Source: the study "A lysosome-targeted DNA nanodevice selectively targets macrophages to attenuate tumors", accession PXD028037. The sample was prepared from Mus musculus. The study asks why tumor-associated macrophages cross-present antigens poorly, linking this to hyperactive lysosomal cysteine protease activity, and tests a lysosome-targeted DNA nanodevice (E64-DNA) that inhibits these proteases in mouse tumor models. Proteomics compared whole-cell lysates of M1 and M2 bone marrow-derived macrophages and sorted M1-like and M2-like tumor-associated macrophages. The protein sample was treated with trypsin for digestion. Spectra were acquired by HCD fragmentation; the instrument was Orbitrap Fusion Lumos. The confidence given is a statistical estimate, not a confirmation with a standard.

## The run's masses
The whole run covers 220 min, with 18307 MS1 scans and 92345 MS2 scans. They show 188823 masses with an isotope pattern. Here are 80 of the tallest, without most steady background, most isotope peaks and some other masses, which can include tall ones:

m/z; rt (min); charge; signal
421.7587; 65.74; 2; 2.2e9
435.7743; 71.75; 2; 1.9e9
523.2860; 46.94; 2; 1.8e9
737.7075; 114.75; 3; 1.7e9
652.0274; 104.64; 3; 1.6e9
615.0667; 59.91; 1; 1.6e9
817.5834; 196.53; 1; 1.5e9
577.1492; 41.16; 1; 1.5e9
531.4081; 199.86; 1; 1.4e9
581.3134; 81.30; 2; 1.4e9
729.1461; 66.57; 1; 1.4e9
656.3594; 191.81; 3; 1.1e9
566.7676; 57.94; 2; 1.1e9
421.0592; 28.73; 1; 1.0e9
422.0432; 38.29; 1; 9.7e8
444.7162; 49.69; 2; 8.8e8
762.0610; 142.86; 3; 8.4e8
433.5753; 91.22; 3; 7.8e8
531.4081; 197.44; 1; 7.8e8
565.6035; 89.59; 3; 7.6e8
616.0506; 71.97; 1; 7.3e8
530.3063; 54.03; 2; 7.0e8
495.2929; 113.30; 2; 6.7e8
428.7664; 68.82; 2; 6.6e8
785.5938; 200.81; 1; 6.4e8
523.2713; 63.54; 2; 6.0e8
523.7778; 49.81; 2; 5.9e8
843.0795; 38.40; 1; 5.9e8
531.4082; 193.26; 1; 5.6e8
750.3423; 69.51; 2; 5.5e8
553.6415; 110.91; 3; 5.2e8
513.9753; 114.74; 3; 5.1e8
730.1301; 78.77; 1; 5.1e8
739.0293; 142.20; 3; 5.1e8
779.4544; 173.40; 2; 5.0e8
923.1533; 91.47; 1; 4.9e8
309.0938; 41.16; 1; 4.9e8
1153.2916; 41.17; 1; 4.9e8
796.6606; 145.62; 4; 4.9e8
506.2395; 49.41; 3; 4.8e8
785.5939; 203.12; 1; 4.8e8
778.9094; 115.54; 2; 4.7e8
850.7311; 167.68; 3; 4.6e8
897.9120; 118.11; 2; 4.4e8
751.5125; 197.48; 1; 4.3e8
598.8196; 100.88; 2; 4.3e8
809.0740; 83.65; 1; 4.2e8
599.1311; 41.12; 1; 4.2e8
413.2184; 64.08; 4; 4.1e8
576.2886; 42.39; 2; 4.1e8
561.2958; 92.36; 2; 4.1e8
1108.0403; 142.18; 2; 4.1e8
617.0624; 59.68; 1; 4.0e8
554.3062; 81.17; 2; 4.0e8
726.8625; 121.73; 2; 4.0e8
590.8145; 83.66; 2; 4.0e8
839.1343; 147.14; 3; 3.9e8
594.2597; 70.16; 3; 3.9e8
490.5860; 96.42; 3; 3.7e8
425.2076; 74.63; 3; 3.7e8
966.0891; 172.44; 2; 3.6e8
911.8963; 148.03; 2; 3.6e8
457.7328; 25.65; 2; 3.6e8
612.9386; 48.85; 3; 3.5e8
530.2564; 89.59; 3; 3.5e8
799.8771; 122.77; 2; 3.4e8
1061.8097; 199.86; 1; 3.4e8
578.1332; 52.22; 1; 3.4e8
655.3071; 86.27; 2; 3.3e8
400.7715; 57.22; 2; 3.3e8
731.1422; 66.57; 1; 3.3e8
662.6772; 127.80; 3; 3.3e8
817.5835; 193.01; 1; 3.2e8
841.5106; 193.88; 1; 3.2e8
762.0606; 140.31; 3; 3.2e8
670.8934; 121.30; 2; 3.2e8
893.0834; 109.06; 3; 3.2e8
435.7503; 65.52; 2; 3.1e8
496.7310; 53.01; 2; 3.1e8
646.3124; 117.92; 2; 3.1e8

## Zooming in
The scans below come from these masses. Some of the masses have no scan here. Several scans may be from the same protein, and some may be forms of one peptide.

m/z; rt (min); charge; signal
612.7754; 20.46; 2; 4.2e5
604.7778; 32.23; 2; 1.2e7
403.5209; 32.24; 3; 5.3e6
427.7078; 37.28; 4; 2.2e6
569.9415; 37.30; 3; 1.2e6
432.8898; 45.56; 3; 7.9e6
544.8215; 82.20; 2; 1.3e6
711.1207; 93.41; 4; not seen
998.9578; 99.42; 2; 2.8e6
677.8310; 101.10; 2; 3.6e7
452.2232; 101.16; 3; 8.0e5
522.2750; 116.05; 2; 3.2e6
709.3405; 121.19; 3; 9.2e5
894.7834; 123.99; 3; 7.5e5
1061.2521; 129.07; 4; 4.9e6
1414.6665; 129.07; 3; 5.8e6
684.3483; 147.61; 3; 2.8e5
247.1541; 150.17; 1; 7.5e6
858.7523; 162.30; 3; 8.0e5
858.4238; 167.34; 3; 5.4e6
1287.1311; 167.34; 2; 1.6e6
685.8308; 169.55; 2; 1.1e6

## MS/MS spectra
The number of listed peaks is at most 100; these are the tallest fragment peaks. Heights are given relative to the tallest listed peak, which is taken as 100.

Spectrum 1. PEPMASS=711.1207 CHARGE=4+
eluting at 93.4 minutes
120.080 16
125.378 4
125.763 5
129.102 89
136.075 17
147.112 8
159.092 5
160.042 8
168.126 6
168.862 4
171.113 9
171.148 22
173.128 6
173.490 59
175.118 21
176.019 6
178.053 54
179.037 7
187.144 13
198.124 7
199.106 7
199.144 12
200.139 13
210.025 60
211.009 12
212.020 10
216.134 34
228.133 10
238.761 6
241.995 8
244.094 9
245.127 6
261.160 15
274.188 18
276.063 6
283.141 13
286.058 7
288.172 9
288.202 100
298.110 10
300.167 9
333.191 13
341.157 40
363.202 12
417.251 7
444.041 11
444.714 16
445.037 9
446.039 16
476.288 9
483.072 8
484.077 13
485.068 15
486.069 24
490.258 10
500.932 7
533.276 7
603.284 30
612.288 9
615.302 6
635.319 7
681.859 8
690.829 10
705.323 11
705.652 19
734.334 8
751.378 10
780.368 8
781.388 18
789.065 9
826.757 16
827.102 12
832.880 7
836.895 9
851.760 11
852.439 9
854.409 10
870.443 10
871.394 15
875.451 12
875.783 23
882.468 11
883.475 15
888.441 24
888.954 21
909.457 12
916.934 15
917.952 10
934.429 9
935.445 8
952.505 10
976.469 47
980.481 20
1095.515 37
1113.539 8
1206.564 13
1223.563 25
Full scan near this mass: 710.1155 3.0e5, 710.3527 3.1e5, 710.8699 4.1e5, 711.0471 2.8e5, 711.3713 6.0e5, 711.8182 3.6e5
Explained peaks: [(120.080, "imm F"), (136.075, "imm Y"), (175.118, "y1"), (198.124, "b2-H2O"), (199.106, "b2-NH3"), (216.134, "b2"), (288.202, "y2"), (300.167, "internal NGK"), (363.202, "b3"), (476.288, "b4"), (490.258, "y4"), (635.319, "y11²⁺"), (690.829, "y12-NH3²⁺"), (734.334, "y6"), (854.409, "y14²⁺"), (871.394, "y7"), (875.451, "y22³⁺"), (875.783, "y22³⁺+i"), (976.469, "y16²⁺"), (1095.515, "y9-H2O"), (1113.539, "y9")]
Call: SKFLINGKPFYFQGVNKHEDSDIR picked at isotope +2
Reliability: 0.98
Protein: Beta-glucuronidase (Gusb, P12265)

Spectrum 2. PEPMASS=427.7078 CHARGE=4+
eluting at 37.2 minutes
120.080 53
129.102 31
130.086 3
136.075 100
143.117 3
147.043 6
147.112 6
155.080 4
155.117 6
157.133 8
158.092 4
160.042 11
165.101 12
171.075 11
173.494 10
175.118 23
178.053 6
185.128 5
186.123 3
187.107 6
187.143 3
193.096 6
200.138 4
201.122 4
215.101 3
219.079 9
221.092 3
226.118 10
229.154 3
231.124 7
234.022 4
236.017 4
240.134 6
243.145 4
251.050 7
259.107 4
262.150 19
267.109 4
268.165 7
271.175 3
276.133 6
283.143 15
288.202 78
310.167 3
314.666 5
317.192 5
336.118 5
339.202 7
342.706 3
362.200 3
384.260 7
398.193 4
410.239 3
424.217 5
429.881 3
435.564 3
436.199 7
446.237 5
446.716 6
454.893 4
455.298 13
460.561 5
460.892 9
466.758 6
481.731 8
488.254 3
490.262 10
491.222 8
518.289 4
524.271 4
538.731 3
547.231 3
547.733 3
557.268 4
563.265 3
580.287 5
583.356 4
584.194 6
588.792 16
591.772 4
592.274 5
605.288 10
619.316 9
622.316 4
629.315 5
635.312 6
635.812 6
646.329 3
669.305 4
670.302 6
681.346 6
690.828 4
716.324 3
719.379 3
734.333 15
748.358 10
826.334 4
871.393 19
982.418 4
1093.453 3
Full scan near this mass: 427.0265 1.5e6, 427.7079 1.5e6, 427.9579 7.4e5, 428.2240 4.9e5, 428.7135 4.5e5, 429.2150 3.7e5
Explained peaks: [(120.080, "imm F"), (136.075, "imm Y"), (158.092, "y1-NH3"), (175.118, "y1"), (243.145, "internal NK"), (267.109, "internal HE"), (271.175, "y2-NH3"), (276.133, "internal FQ"), (283.143, "a2"), (288.202, "y2"), (436.199, "y7²⁺"), (490.262, "y4"), (557.268, "y9²⁺"), (605.288, "y5"), (635.312, "y11²⁺"), (635.812, "y11²⁺+i"), (690.828, "y12-NH3²⁺"), (716.324, "y6-H2O"), (734.333, "y6"), (871.393, "y7")]
Call: YFQGVNKHEDSDIR
Reliability: 0.99
Protein: Beta-glucuronidase (Gusb, P12265)

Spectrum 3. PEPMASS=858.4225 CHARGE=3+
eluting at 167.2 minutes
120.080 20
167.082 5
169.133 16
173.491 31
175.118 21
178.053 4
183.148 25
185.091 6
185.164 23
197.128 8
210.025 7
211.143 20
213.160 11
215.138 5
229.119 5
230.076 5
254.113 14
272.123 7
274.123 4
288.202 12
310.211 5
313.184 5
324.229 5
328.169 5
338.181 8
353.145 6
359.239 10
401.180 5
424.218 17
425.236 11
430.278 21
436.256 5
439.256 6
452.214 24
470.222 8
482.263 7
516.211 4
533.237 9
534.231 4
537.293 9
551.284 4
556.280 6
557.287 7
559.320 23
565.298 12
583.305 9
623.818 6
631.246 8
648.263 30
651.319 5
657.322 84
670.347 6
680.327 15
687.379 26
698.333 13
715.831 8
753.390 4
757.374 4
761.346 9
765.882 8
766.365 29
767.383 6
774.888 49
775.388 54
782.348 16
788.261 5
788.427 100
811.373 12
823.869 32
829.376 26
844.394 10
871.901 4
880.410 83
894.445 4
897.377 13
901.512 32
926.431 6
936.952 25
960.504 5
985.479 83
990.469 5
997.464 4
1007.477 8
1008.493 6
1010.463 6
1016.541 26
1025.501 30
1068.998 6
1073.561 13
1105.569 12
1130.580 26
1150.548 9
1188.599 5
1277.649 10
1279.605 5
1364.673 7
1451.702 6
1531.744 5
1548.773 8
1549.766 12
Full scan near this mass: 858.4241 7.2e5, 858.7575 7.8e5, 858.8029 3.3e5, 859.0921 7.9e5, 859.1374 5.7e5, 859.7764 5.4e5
Explained peaks: [(120.080, "imm F"), (167.082, "internal PS-H2O"), (169.133, "internal PV-CO"), (175.118, "y1"), (185.091, "internal PS"), (185.164, "internal VL-CO"), (197.128, "internal PV"), (213.160, "internal VL"), (215.138, "internal IT"), (229.119, "internal LD"), (230.076, "internal ND"), (254.113, "internal PSS-H2O"), (272.123, "internal PSS"), (288.202, "y2"), (310.211, "internal PVL"), (328.169, "internal MPV"), (353.145, "b4-H2O"), (359.239, "y3"), (430.278, "y4"), (452.214, "b5-H2O"), (470.222, "b5"), (533.237, "internal PSSFN"), (556.280, "internal PVLDM"), (557.287, "y10-NH3²⁺"), (559.320, "y5"), (565.298, "b6-H2O"), (583.305, "b6"), (648.263, "internal PSSFND"), (670.347, "y6-NH3"), (680.327, "b7-H2O"), (687.379, "y6"), (698.333, "b7"), (765.882, "y14-H2O²⁺"), (766.365, "y14-NH3²⁺"), (774.888, "y14²⁺"), (775.388, "y14²⁺+i"), (788.427, "y7"), (811.373, "b8-H2O"), (829.376, "b8"), (901.512, "y8"), (926.431, "b9"), (1007.477, "b10-H2O"), (1016.541, "y9"), (1025.501, "b10"), (1130.580, "y10"), (1277.649, "y11"), (1364.673, "y12"), (1451.702, "y13"), (1531.744, "y14-NH3"), (1548.773, "y14"), (1549.766, "y14+i")]
Call: ESGPVLDMPVPSSFNDITQEAALR
Reliability: 0.99
Protein: Beta-glucuronidase (Gusb, P12265)

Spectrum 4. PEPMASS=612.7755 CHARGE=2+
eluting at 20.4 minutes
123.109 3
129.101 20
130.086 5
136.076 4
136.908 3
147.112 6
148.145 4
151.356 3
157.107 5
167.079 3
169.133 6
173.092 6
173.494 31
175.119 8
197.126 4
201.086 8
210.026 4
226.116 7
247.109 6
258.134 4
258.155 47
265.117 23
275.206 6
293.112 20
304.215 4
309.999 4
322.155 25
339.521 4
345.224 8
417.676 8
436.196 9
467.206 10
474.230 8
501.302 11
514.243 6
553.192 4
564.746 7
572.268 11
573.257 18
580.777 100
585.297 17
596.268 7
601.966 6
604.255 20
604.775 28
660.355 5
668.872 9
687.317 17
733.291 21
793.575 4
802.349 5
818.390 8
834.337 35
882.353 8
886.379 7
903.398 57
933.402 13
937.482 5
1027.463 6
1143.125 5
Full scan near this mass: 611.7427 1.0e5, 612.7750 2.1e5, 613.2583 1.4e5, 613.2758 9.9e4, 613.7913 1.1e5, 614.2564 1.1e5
Explained peaks: [(157.107, "y1-H2O"), (175.119, "y1"), (258.155, "y2-CH4SO"), (322.155, "y2"), (474.230, "y4-CH4SO"), (580.777, "p-CH4SO²⁺"), (604.255, "p-NH3²⁺"), (687.317, "b5"), (882.353, "y7"), (886.379, "b7-NH3"), (903.398, "b7")]
Call: RWTQDTDM(ox)R
Reliability: 0.95
Protein: Beta-glucuronidase (Gusb, P12265)
Probably mixed in: EYVTC(cam)HTC(cam)R (2+, m/z 613.26): b2 293.112, y3 436.196, y4 573.257, y5 733.291, y6 834.337, y7 933.402

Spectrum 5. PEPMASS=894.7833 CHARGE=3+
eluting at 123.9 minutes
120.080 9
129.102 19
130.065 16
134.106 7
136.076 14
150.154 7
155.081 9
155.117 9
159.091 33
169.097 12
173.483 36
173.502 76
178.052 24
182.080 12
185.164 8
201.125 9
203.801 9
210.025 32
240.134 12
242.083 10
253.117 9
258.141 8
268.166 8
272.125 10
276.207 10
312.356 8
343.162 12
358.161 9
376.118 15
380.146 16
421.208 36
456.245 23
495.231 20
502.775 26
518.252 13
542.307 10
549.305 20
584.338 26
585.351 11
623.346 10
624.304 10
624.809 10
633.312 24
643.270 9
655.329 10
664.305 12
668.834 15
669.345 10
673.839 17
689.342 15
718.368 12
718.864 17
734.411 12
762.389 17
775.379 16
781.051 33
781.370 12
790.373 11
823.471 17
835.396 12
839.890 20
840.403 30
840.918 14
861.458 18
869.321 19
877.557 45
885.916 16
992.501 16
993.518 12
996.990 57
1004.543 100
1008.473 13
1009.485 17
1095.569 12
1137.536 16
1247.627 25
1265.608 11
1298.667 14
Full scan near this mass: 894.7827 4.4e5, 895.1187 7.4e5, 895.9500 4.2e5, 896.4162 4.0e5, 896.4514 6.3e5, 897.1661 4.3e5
Explained peaks: [(136.076, "imm Y"), (159.091, "imm W"), (182.080, "y1"), (240.134, "internal PAA"), (253.117, "y2"), (268.166, "internal PAV"), (272.125, "internal PSS"), (343.162, "internal PSSA"), (421.208, "y4"), (456.245, "internal PSSAL"), (495.231, "b4"), (502.775, "y10²⁺"), (549.305, "y5"), (584.338, "internal PSSALK"), (624.304, "b11-H2O²⁺"), (624.809, "b11-H2O²⁺+i"), (633.312, "b11²⁺"), (673.839, "b12-H2O²⁺"), (718.368, "b13²⁺"), (718.864, "b13²⁺+i"), (762.389, "b7"), (775.379, "b14²⁺"), (861.458, "b8"), (992.501, "b9"), (1004.543, "y10"), (1247.627, "y12"), (1265.608, "b11")]
Call: DKNHPAVVMWSVANEPSSALKPAAY
Reliability: 0.99
Protein: Beta-glucuronidase (Gusb, P12265)

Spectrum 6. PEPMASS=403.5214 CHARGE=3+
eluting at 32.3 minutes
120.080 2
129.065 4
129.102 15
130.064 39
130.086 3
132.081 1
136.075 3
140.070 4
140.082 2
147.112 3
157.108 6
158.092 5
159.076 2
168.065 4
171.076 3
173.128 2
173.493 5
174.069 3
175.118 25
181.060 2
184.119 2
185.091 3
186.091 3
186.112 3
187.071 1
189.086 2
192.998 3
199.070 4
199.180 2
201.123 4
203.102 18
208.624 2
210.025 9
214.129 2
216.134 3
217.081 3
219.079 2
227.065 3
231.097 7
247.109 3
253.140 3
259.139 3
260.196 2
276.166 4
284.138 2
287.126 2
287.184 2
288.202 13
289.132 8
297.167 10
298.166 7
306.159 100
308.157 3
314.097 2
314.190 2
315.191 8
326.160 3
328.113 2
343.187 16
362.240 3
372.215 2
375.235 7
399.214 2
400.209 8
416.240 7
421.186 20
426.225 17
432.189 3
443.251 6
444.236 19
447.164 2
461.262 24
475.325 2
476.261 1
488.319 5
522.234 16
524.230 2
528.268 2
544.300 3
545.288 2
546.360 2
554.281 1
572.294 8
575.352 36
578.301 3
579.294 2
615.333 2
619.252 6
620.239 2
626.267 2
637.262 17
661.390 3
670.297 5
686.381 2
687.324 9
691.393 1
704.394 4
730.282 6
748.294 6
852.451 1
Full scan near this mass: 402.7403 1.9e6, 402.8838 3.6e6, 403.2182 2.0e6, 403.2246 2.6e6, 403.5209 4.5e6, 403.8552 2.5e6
Compared with scan 4, this peptide measures about 15.99 Da lighter. The peaks in common include that scan's b5 and y1. Moved by the same mass: scan 4's y2 to 306.159.
Explained peaks: [(157.108, "y1-H2O"), (158.092, "y1-NH3"), (175.118, "y1"), (189.086, "internal DT-CO"), (199.070, "internal DT-H2O"), (217.081, "internal DT"), (289.132, "y2-NH3"), (306.159, "y2"), (315.191, "a2"), (326.160, "b2-NH3"), (343.187, "b2"), (416.240, "a3"), (421.186, "y3"), (426.225, "b3-H2O"), (444.236, "b3"), (522.234, "y4"), (544.300, "a4"), (554.281, "b4-H2O"), (572.294, "b4"), (619.252, "y5-H2O"), (620.239, "y5-NH3"), (637.262, "y5"), (670.297, "b5-NH3"), (687.324, "b5"), (748.294, "y6-NH3")]
Call: RWTQDTDMR
Reliability: 0.99
Protein: Beta-glucuronidase (Gusb, P12265)

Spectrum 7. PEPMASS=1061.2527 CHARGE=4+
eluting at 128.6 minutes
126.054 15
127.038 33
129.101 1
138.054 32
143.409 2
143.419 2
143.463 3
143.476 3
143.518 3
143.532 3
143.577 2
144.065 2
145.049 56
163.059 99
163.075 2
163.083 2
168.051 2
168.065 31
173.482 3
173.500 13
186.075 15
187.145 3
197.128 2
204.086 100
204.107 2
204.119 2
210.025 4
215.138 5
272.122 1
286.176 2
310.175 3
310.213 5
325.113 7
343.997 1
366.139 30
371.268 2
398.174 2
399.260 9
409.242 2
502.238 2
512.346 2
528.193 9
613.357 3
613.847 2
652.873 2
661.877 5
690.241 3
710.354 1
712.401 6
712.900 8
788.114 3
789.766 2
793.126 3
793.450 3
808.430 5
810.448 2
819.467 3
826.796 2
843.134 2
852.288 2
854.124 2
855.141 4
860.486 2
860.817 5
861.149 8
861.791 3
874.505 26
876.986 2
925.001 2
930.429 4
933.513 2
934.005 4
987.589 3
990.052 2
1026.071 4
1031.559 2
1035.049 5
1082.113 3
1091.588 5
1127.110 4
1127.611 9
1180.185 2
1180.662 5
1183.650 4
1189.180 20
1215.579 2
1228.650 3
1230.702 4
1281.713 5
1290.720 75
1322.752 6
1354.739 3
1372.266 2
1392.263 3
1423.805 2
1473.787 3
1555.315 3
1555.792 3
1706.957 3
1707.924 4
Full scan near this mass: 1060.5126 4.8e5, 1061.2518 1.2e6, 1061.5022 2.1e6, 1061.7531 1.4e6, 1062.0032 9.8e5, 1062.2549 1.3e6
Explained peaks: [(129.101, "y1-H2O"), (138.054, "HexNAc fragment oxonium"), (144.065, "HexNAc fragment oxonium"), (168.065, "HexNAc-2H2O oxonium"), (186.075, "HexNAc-H2O oxonium"), (187.145, "a2"), (197.128, "b2-H2O"), (204.086, "HexNAc oxonium"), (215.138, "b2"), (286.176, "internal TIA"), (310.175, "y2"), (310.213, "b3-H2O"), (366.139, "HexHexNAc oxonium"), (371.268, "a4"), (399.260, "b4"), (409.242, "y3"), (512.346, "b5"), (528.193, "Hex2HexNAc oxonium"), (613.357, "y11²⁺"), (652.873, "y12-H2O²⁺"), (661.877, "y12²⁺"), (712.401, "y13²⁺"), (712.900, "y13²⁺+i"), (793.126, "Y0³⁺"), (819.467, "y15²⁺"), (860.817, "Y1³⁺"), (861.149, "Y1³⁺+i"), (874.505, "y8"), (925.001, "y17-NH3²⁺"), (933.513, "y17²⁺"), (987.589, "y9"), (990.052, "y18²⁺"), (1026.071, "b20-NH3²⁺"), (1082.113, "y20²⁺"), (1189.180, "Y0²⁺"), (1290.720, "Y1²⁺"), (1322.752, "y12"), (1392.263, "Y2²⁺"), (1423.805, "y13")]
Call: ITIAIN(HexNAc2Hex9)NTLTPHTLPPGTIVYK
Reliability: 0.90
Protein: Beta-glucuronidase (Gusb, P12265)

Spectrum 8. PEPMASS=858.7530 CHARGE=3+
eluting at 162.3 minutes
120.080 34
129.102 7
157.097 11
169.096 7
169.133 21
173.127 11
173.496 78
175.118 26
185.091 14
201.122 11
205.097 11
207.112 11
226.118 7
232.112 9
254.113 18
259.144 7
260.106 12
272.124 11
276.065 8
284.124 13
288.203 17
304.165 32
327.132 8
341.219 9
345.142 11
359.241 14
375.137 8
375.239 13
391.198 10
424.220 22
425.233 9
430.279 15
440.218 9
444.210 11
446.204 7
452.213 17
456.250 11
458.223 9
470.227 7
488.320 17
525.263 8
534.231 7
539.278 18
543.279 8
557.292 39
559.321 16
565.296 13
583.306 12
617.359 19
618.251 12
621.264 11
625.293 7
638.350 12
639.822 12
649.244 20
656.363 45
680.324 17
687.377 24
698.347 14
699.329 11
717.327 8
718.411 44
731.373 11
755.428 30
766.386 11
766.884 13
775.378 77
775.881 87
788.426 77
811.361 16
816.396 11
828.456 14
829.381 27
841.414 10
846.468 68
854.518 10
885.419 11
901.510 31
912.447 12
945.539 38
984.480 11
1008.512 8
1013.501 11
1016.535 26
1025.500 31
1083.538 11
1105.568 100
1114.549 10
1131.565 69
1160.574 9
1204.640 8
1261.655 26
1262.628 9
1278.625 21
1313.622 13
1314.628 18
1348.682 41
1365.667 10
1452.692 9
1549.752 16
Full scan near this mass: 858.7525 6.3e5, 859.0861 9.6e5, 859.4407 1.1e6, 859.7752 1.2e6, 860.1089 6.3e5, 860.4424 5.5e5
Compared with scan 3, the neutral mass is about 0.99 Da heavier. Recurring here: that scan's y2, y3, y4, y5, y6, y7, y8 and y9. Shifted by that mass: scan 3's y10 to 1131.565, y11 to 1278.625, y12 to 1365.667, y13 to 1452.692, y14 to 1549.752.
Explained peaks: [(120.080, "imm F"), (175.118, "y1"), (254.113, "internal PSS-H2O"), (272.124, "internal PSS"), (288.203, "y2"), (359.241, "y3"), (430.279, "y4"), (452.213, "b5-H2O"), (458.223, "internal DITQ"), (470.227, "b5"), (559.321, "y5"), (565.296, "b6-H2O"), (583.306, "b6"), (639.822, "y11²⁺"), (649.244, "internal PSSFN(deam)D"), (680.324, "b7-H2O"), (687.377, "y6"), (698.347, "b7"), (766.386, "y14-H2O²⁺"), (766.884, "y14-H2O²⁺+i"), (775.378, "y14²⁺"), (775.881, "y14²⁺+i"), (788.426, "y7"), (811.361, "b8-H2O"), (816.396, "y15-NH3²⁺"), (829.381, "b8"), (901.510, "y8"), (1016.535, "y9"), (1025.500, "b10"), (1114.549, "y10-NH3"), (1131.565, "y10"), (1278.625, "y11"), (1365.667, "y12"), (1452.692, "y13"), (1549.752, "y14")]
Call: ESGPVLDMPVPSSFN(deam)DITQEAALR
Reliability: 0.99
Protein: Beta-glucuronidase (Gusb, P12265)

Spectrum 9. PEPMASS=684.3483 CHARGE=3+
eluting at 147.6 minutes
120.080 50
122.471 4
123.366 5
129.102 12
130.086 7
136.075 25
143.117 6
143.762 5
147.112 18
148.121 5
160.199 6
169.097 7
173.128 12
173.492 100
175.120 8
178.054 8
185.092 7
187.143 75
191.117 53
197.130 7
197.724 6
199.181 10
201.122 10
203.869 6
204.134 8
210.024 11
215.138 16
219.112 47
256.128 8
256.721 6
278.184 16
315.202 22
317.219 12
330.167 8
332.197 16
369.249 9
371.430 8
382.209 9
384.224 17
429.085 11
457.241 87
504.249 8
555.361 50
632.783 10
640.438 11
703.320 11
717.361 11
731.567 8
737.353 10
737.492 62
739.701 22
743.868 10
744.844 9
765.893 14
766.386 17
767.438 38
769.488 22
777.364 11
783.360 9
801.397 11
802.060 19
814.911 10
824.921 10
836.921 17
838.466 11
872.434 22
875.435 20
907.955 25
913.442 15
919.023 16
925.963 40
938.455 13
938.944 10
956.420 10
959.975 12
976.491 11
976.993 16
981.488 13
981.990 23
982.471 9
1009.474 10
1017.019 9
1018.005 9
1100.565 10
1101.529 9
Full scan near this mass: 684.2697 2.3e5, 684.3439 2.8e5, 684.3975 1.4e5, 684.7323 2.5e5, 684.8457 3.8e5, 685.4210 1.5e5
Explained peaks: [(136.075, "imm Y"), (173.128, "a2"), (175.120, "y1"), (201.122, "b2"), (278.184, "y5²⁺"), (555.361, "y5"), (769.488, "y7"), (824.921, "y14²⁺"), (875.435, "y15²⁺"), (925.963, "y16²⁺"), (956.420, "b9"), (976.491, "y17²⁺"), (976.993, "y17²⁺+i")]
Call: VTTTESVTDYYTLPIGIR + a sodium ion in place of a proton (+21.982 Da) (site open)
Reliability: 0.40
Protein: Beta-glucuronidase (Gusb, P12265), if the peptide is right

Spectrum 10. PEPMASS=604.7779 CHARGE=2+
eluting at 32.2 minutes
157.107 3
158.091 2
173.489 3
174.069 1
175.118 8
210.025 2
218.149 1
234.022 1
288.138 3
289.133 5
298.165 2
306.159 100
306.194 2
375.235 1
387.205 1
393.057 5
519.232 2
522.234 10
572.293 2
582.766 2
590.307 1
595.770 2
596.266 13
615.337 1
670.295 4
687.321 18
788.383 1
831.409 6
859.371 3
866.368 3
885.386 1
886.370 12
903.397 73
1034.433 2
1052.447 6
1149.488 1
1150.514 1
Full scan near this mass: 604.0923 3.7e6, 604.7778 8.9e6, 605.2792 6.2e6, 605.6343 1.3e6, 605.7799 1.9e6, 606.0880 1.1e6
The same neutral mass as scan 6, at another charge and at about the same time. Shared peaks include that scan's b4, b5, y1, y2 and y4.
Explained peaks: [(157.107, "y1-H2O"), (158.091, "y1-NH3"), (175.118, "y1"), (289.133, "y2-NH3"), (306.159, "y2"), (522.234, "y4"), (572.293, "b4"), (595.770, "p-H2O²⁺"), (596.266, "p-NH3²⁺"), (670.295, "b5-NH3"), (687.321, "b5"), (866.368, "y7"), (885.386, "b7-H2O"), (886.370, "b7-NH3"), (903.397, "b7"), (1034.433, "b8"), (1052.447, "y8")]
Call: RWTQDTDMR
Reliability: 0.99
Protein: Beta-glucuronidase (Gusb, P12265)

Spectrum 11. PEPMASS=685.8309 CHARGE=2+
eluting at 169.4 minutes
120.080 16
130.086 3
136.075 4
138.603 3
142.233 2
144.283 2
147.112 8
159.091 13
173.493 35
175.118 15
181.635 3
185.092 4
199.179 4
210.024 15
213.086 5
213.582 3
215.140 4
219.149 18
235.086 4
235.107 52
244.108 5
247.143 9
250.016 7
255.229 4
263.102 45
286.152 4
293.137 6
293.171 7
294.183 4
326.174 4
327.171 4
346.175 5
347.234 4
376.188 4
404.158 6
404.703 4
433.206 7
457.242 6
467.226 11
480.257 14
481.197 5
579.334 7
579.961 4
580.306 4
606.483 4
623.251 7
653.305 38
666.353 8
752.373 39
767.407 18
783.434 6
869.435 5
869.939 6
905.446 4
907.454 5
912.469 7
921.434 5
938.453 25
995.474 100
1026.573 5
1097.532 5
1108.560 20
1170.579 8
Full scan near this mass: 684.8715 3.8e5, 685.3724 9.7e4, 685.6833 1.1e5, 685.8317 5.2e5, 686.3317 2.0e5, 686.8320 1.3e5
Explained peaks: [(120.080, "imm F"), (136.075, "imm Y"), (159.091, "imm W"), (175.118, "y1"), (235.107, "a2"), (244.108, "internal GW"), (263.102, "b2"), (286.152, "y2-H2O"), (376.188, "b3"), (433.206, "b4"), (467.226, "y3"), (653.305, "y4"), (752.373, "y5"), (921.434, "y6-NH3"), (938.453, "y6"), (995.474, "y7"), (1108.560, "y8")]
Call: DFIGWVWYER
Reliability: 0.99
Protein: Beta-glucuronidase (Gusb, P12265)

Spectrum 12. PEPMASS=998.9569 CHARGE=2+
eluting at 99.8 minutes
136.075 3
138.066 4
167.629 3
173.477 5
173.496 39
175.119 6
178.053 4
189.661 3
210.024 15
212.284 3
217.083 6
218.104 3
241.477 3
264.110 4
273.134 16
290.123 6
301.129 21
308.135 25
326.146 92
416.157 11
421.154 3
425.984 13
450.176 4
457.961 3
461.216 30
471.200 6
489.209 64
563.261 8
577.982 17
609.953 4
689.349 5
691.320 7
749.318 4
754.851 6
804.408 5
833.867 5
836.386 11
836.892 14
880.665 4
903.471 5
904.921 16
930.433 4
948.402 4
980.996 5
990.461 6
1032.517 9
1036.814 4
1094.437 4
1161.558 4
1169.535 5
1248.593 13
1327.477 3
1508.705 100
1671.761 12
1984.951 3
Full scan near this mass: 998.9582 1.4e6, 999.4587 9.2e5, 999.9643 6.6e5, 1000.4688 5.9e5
Explained peaks: [(136.075, "imm Y"), (175.119, "y1"), (217.083, "internal SE"), (273.134, "internal HY-CO"), (301.129, "internal HY"), (308.135, "b3-H2O"), (326.146, "b3"), (450.176, "y3"), (461.216, "a4"), (471.200, "b4-H2O"), (489.209, "b4"), (563.261, "y4"), (691.320, "y5"), (749.318, "b6"), (754.851, "y12²⁺"), (804.408, "y6"), (836.386, "y13²⁺"), (836.892, "y13²⁺+i"), (903.471, "y7"), (904.921, "y14²⁺"), (1032.517, "y8"), (1094.437, "b9"), (1161.558, "y9"), (1248.593, "y10"), (1508.705, "y12"), (1671.761, "y13")]
Call: TSHYPYSEEVLQLC(cam)DR
Reliability: 0.99
Protein: Beta-glucuronidase (Gusb, P12265)

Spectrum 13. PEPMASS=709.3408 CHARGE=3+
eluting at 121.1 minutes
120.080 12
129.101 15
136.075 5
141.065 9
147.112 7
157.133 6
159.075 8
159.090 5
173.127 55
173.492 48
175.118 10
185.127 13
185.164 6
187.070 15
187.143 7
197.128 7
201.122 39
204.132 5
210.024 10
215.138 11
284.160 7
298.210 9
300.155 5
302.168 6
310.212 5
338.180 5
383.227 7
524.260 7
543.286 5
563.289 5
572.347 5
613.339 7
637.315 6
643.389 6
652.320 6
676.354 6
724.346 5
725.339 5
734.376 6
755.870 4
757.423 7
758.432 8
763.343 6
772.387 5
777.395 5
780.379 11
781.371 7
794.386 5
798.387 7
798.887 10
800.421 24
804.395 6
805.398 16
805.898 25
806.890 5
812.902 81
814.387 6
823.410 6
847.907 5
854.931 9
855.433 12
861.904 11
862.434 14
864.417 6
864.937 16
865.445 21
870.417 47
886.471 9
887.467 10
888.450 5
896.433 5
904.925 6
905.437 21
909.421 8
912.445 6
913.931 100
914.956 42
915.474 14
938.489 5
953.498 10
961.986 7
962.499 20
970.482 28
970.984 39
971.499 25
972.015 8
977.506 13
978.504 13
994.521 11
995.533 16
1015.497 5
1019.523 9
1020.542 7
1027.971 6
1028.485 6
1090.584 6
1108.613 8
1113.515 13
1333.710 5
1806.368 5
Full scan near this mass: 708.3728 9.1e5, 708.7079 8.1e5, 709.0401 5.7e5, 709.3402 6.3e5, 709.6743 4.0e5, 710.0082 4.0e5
Explained peaks: [(120.080, "imm F"), (136.075, "imm Y"), (159.075, "a2"), (159.090, "imm W"), (175.118, "y1"), (187.070, "b2"), (300.155, "b3"), (338.180, "y2"), (524.260, "y3"), (652.320, "y4"), (763.343, "y5-NH3"), (780.379, "y5"), (804.395, "y12-NH3²⁺"), (812.902, "y12²⁺"), (861.904, "y13-NH3²⁺"), (870.417, "y13²⁺"), (904.925, "y14-H2O²⁺"), (909.421, "y6"), (913.931, "y14²⁺"), (970.482, "y15²⁺"), (970.984, "y15²⁺+i"), (1113.515, "y8")]
Call: ADLSN(deam)NRLQGFEQQWYR
Reliability: 0.95
Protein: Beta-glucuronidase (Gusb, P12265)

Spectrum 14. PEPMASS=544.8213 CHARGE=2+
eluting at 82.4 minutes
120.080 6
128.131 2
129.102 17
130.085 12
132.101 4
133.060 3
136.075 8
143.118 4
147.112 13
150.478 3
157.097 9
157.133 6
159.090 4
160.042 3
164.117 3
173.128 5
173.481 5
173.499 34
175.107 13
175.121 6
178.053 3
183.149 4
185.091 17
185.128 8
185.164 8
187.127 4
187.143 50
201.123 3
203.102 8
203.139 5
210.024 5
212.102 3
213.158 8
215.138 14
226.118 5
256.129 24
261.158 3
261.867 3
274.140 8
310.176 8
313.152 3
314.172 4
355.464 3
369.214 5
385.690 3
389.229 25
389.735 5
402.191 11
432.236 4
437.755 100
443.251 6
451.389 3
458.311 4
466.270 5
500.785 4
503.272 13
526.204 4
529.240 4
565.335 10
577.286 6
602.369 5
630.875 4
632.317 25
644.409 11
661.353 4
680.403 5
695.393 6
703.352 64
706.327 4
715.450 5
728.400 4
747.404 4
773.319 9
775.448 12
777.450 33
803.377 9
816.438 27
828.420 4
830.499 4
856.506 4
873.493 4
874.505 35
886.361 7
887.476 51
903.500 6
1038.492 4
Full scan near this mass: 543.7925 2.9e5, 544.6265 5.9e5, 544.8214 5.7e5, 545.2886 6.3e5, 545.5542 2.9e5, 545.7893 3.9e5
Explained peaks: [(129.102, "y1-H2O"), (130.085, "y1-NH3"), (136.075, "imm Y"), (147.112, "y1"), (187.143, "a2"), (215.138, "b2"), (256.129, "internal PGT"), (310.176, "y2"), (369.214, "internal PGTI"), (389.229, "y7²⁺"), (437.755, "y8²⁺"), (466.270, "b5"), (565.335, "internal PPGTIV"), (680.403, "b7"), (777.450, "y7"), (874.505, "y8")]
Call: TLPPGTIVYK
Reliability: 0.99
Protein: Beta-glucuronidase (Gusb, P12265)

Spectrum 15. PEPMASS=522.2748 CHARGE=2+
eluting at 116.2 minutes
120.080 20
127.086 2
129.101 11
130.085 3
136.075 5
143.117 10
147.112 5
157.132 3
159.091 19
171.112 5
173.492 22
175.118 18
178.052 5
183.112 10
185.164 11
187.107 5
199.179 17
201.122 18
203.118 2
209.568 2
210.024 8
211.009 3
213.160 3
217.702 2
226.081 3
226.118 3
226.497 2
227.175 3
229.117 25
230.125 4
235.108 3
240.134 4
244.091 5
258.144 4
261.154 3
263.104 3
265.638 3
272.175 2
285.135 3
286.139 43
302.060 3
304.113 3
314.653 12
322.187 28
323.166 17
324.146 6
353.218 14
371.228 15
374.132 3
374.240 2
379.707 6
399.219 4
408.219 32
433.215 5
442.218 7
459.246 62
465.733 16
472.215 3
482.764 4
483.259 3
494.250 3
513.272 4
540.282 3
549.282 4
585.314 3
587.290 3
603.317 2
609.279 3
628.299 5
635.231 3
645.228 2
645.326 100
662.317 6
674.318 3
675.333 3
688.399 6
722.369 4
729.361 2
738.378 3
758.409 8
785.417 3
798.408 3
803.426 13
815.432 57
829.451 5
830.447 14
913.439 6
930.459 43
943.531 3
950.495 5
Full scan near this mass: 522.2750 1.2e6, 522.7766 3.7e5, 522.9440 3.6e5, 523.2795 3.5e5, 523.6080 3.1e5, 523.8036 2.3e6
Explained peaks: [(120.080, "imm F"), (143.117, "internal GL-CO"), (159.091, "imm W"), (171.112, "internal GL"), (175.118, "y1"), (201.122, "a2"), (229.117, "b2"), (258.144, "a3"), (285.135, "internal HF"), (286.139, "b3"), (314.653, "y4-NH3²⁺"), (322.187, "y2"), (323.166, "y4²⁺"), (324.146, "internal WH"), (371.228, "a4"), (379.707, "y5²⁺"), (399.219, "b4"), (408.219, "y6²⁺"), (442.218, "y3-NH3"), (459.246, "y3"), (465.733, "y7²⁺"), (472.215, "internal DGLW"), (494.250, "internal GLWH"), (513.272, "p-H2O²⁺"), (628.299, "y4-NH3"), (645.326, "y4"), (722.369, "b6"), (758.409, "y5"), (798.408, "y6-NH3"), (815.432, "y6"), (913.439, "y7-NH3"), (930.459, "y7")]
Call: LDGLWHFR
Reliability: 0.99
Protein: Beta-glucuronidase (Gusb, P12265)

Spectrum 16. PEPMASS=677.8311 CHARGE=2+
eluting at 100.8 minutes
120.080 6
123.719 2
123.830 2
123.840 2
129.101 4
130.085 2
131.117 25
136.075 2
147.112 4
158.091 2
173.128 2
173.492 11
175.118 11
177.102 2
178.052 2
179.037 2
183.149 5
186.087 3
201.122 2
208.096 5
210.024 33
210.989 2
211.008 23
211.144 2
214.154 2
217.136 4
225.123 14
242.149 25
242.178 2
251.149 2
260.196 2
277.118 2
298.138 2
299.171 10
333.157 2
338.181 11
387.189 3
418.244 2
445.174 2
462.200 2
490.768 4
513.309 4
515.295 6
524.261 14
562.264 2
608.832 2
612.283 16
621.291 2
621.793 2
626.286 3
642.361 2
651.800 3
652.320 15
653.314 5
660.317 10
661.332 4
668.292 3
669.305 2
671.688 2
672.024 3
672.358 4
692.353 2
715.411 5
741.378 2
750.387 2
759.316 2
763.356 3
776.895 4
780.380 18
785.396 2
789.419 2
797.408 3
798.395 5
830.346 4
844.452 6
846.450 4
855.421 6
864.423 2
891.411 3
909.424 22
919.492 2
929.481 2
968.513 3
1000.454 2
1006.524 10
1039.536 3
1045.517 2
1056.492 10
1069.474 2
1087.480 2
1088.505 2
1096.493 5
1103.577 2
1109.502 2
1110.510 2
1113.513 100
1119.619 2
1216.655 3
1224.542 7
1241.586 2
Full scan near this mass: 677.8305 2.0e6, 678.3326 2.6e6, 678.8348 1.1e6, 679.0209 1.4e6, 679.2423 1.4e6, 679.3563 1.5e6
Against scan 13, this peptide measures about 771.35 Da lighter. Recurring here: scan 13's y1, y2, y3, y4, y5, y6 and y8.
Explained peaks: [(120.080, "imm F"), (136.075, "imm Y"), (158.091, "y1-NH3"), (175.118, "y1"), (186.087, "internal QG"), (214.154, "a2"), (225.123, "b2-NH3"), (242.149, "b2"), (277.118, "internal FE"), (299.171, "b3"), (333.157, "internal QGF"), (338.181, "y2"), (462.200, "internal QGFE"), (524.261, "y3"), (612.283, "y9-H2O²⁺"), (621.291, "y9²⁺"), (621.793, "y9²⁺+i"), (652.320, "y4"), (669.305, "p-NH3²⁺"), (763.356, "y5-NH3"), (780.380, "y5"), (891.411, "y6-H2O"), (909.424, "y6"), (1000.454, "b8-NH3"), (1056.492, "y7"), (1096.493, "y8-NH3"), (1113.513, "y8"), (1224.542, "y9-NH3"), (1241.586, "y9")]
Call: LQGFEQQWYR
Reliability: 0.99
Protein: Beta-glucuronidase (Gusb, P12265)

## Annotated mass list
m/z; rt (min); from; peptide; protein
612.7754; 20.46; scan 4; RWTQDTDM(ox)R; Gusb
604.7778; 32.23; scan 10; RWTQDTDMR; Gusb
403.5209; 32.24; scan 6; RWTQDTDMR; Gusb
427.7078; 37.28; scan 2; YFQGVNKHEDSDIR; Gusb
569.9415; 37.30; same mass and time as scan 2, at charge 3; YFQGVNKHEDSDIR; Gusb
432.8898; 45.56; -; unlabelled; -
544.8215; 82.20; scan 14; TLPPGTIVYK; Gusb
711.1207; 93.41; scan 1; SKFLINGKPFYFQGVNKHEDSDIR picked at isotope +2; Gusb
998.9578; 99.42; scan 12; TSHYPYSEEVLQLC(cam)DR; Gusb
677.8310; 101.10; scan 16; LQGFEQQWYR; Gusb
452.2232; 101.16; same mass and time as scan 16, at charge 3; LQGFEQQWYR; Gusb
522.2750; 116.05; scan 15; LDGLWHFR; Gusb
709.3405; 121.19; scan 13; ADLSN(deam)NRLQGFEQQWYR; Gusb
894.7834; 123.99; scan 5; DKNHPAVVMWSVANEPSSALKPAAY; Gusb
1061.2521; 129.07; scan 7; ITIAIN(HexNAc2Hex9)NTLTPHTLPPGTIVYK; Gusb
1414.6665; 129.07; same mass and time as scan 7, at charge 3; ITIAIN(HexNAc2Hex9)NTLTPHTLPPGTIVYK; Gusb
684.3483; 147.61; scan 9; VTTTESVTDYYTLPIGIR, carrying a sodium ion in place of a proton (+21.982 Da) at an undetermined site (only a guess); Gusb, if the peptide is right
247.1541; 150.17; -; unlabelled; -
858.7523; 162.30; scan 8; ESGPVLDMPVPSSFN(deam)DITQEAALR; Gusb
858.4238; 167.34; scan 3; ESGPVLDMPVPSSFNDITQEAALR; Gusb
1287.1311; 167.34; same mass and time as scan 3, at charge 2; ESGPVLDMPVPSSFNDITQEAALR; Gusb
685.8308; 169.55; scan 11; DFIGWVWYER; Gusb

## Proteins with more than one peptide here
- Scans 1, 2, 3, 4, 5, 6, 7, 8, 10, 11, 12, 13, 14, 15 and 16: 12 peptides of Beta-glucuronidase (Gusb, P12265). These scans cover residues 41-65, 70-103, 110-118, 167-188, 330-353, 379-394 and 433-457 of its 648 residues. Scan 9 may belong here too.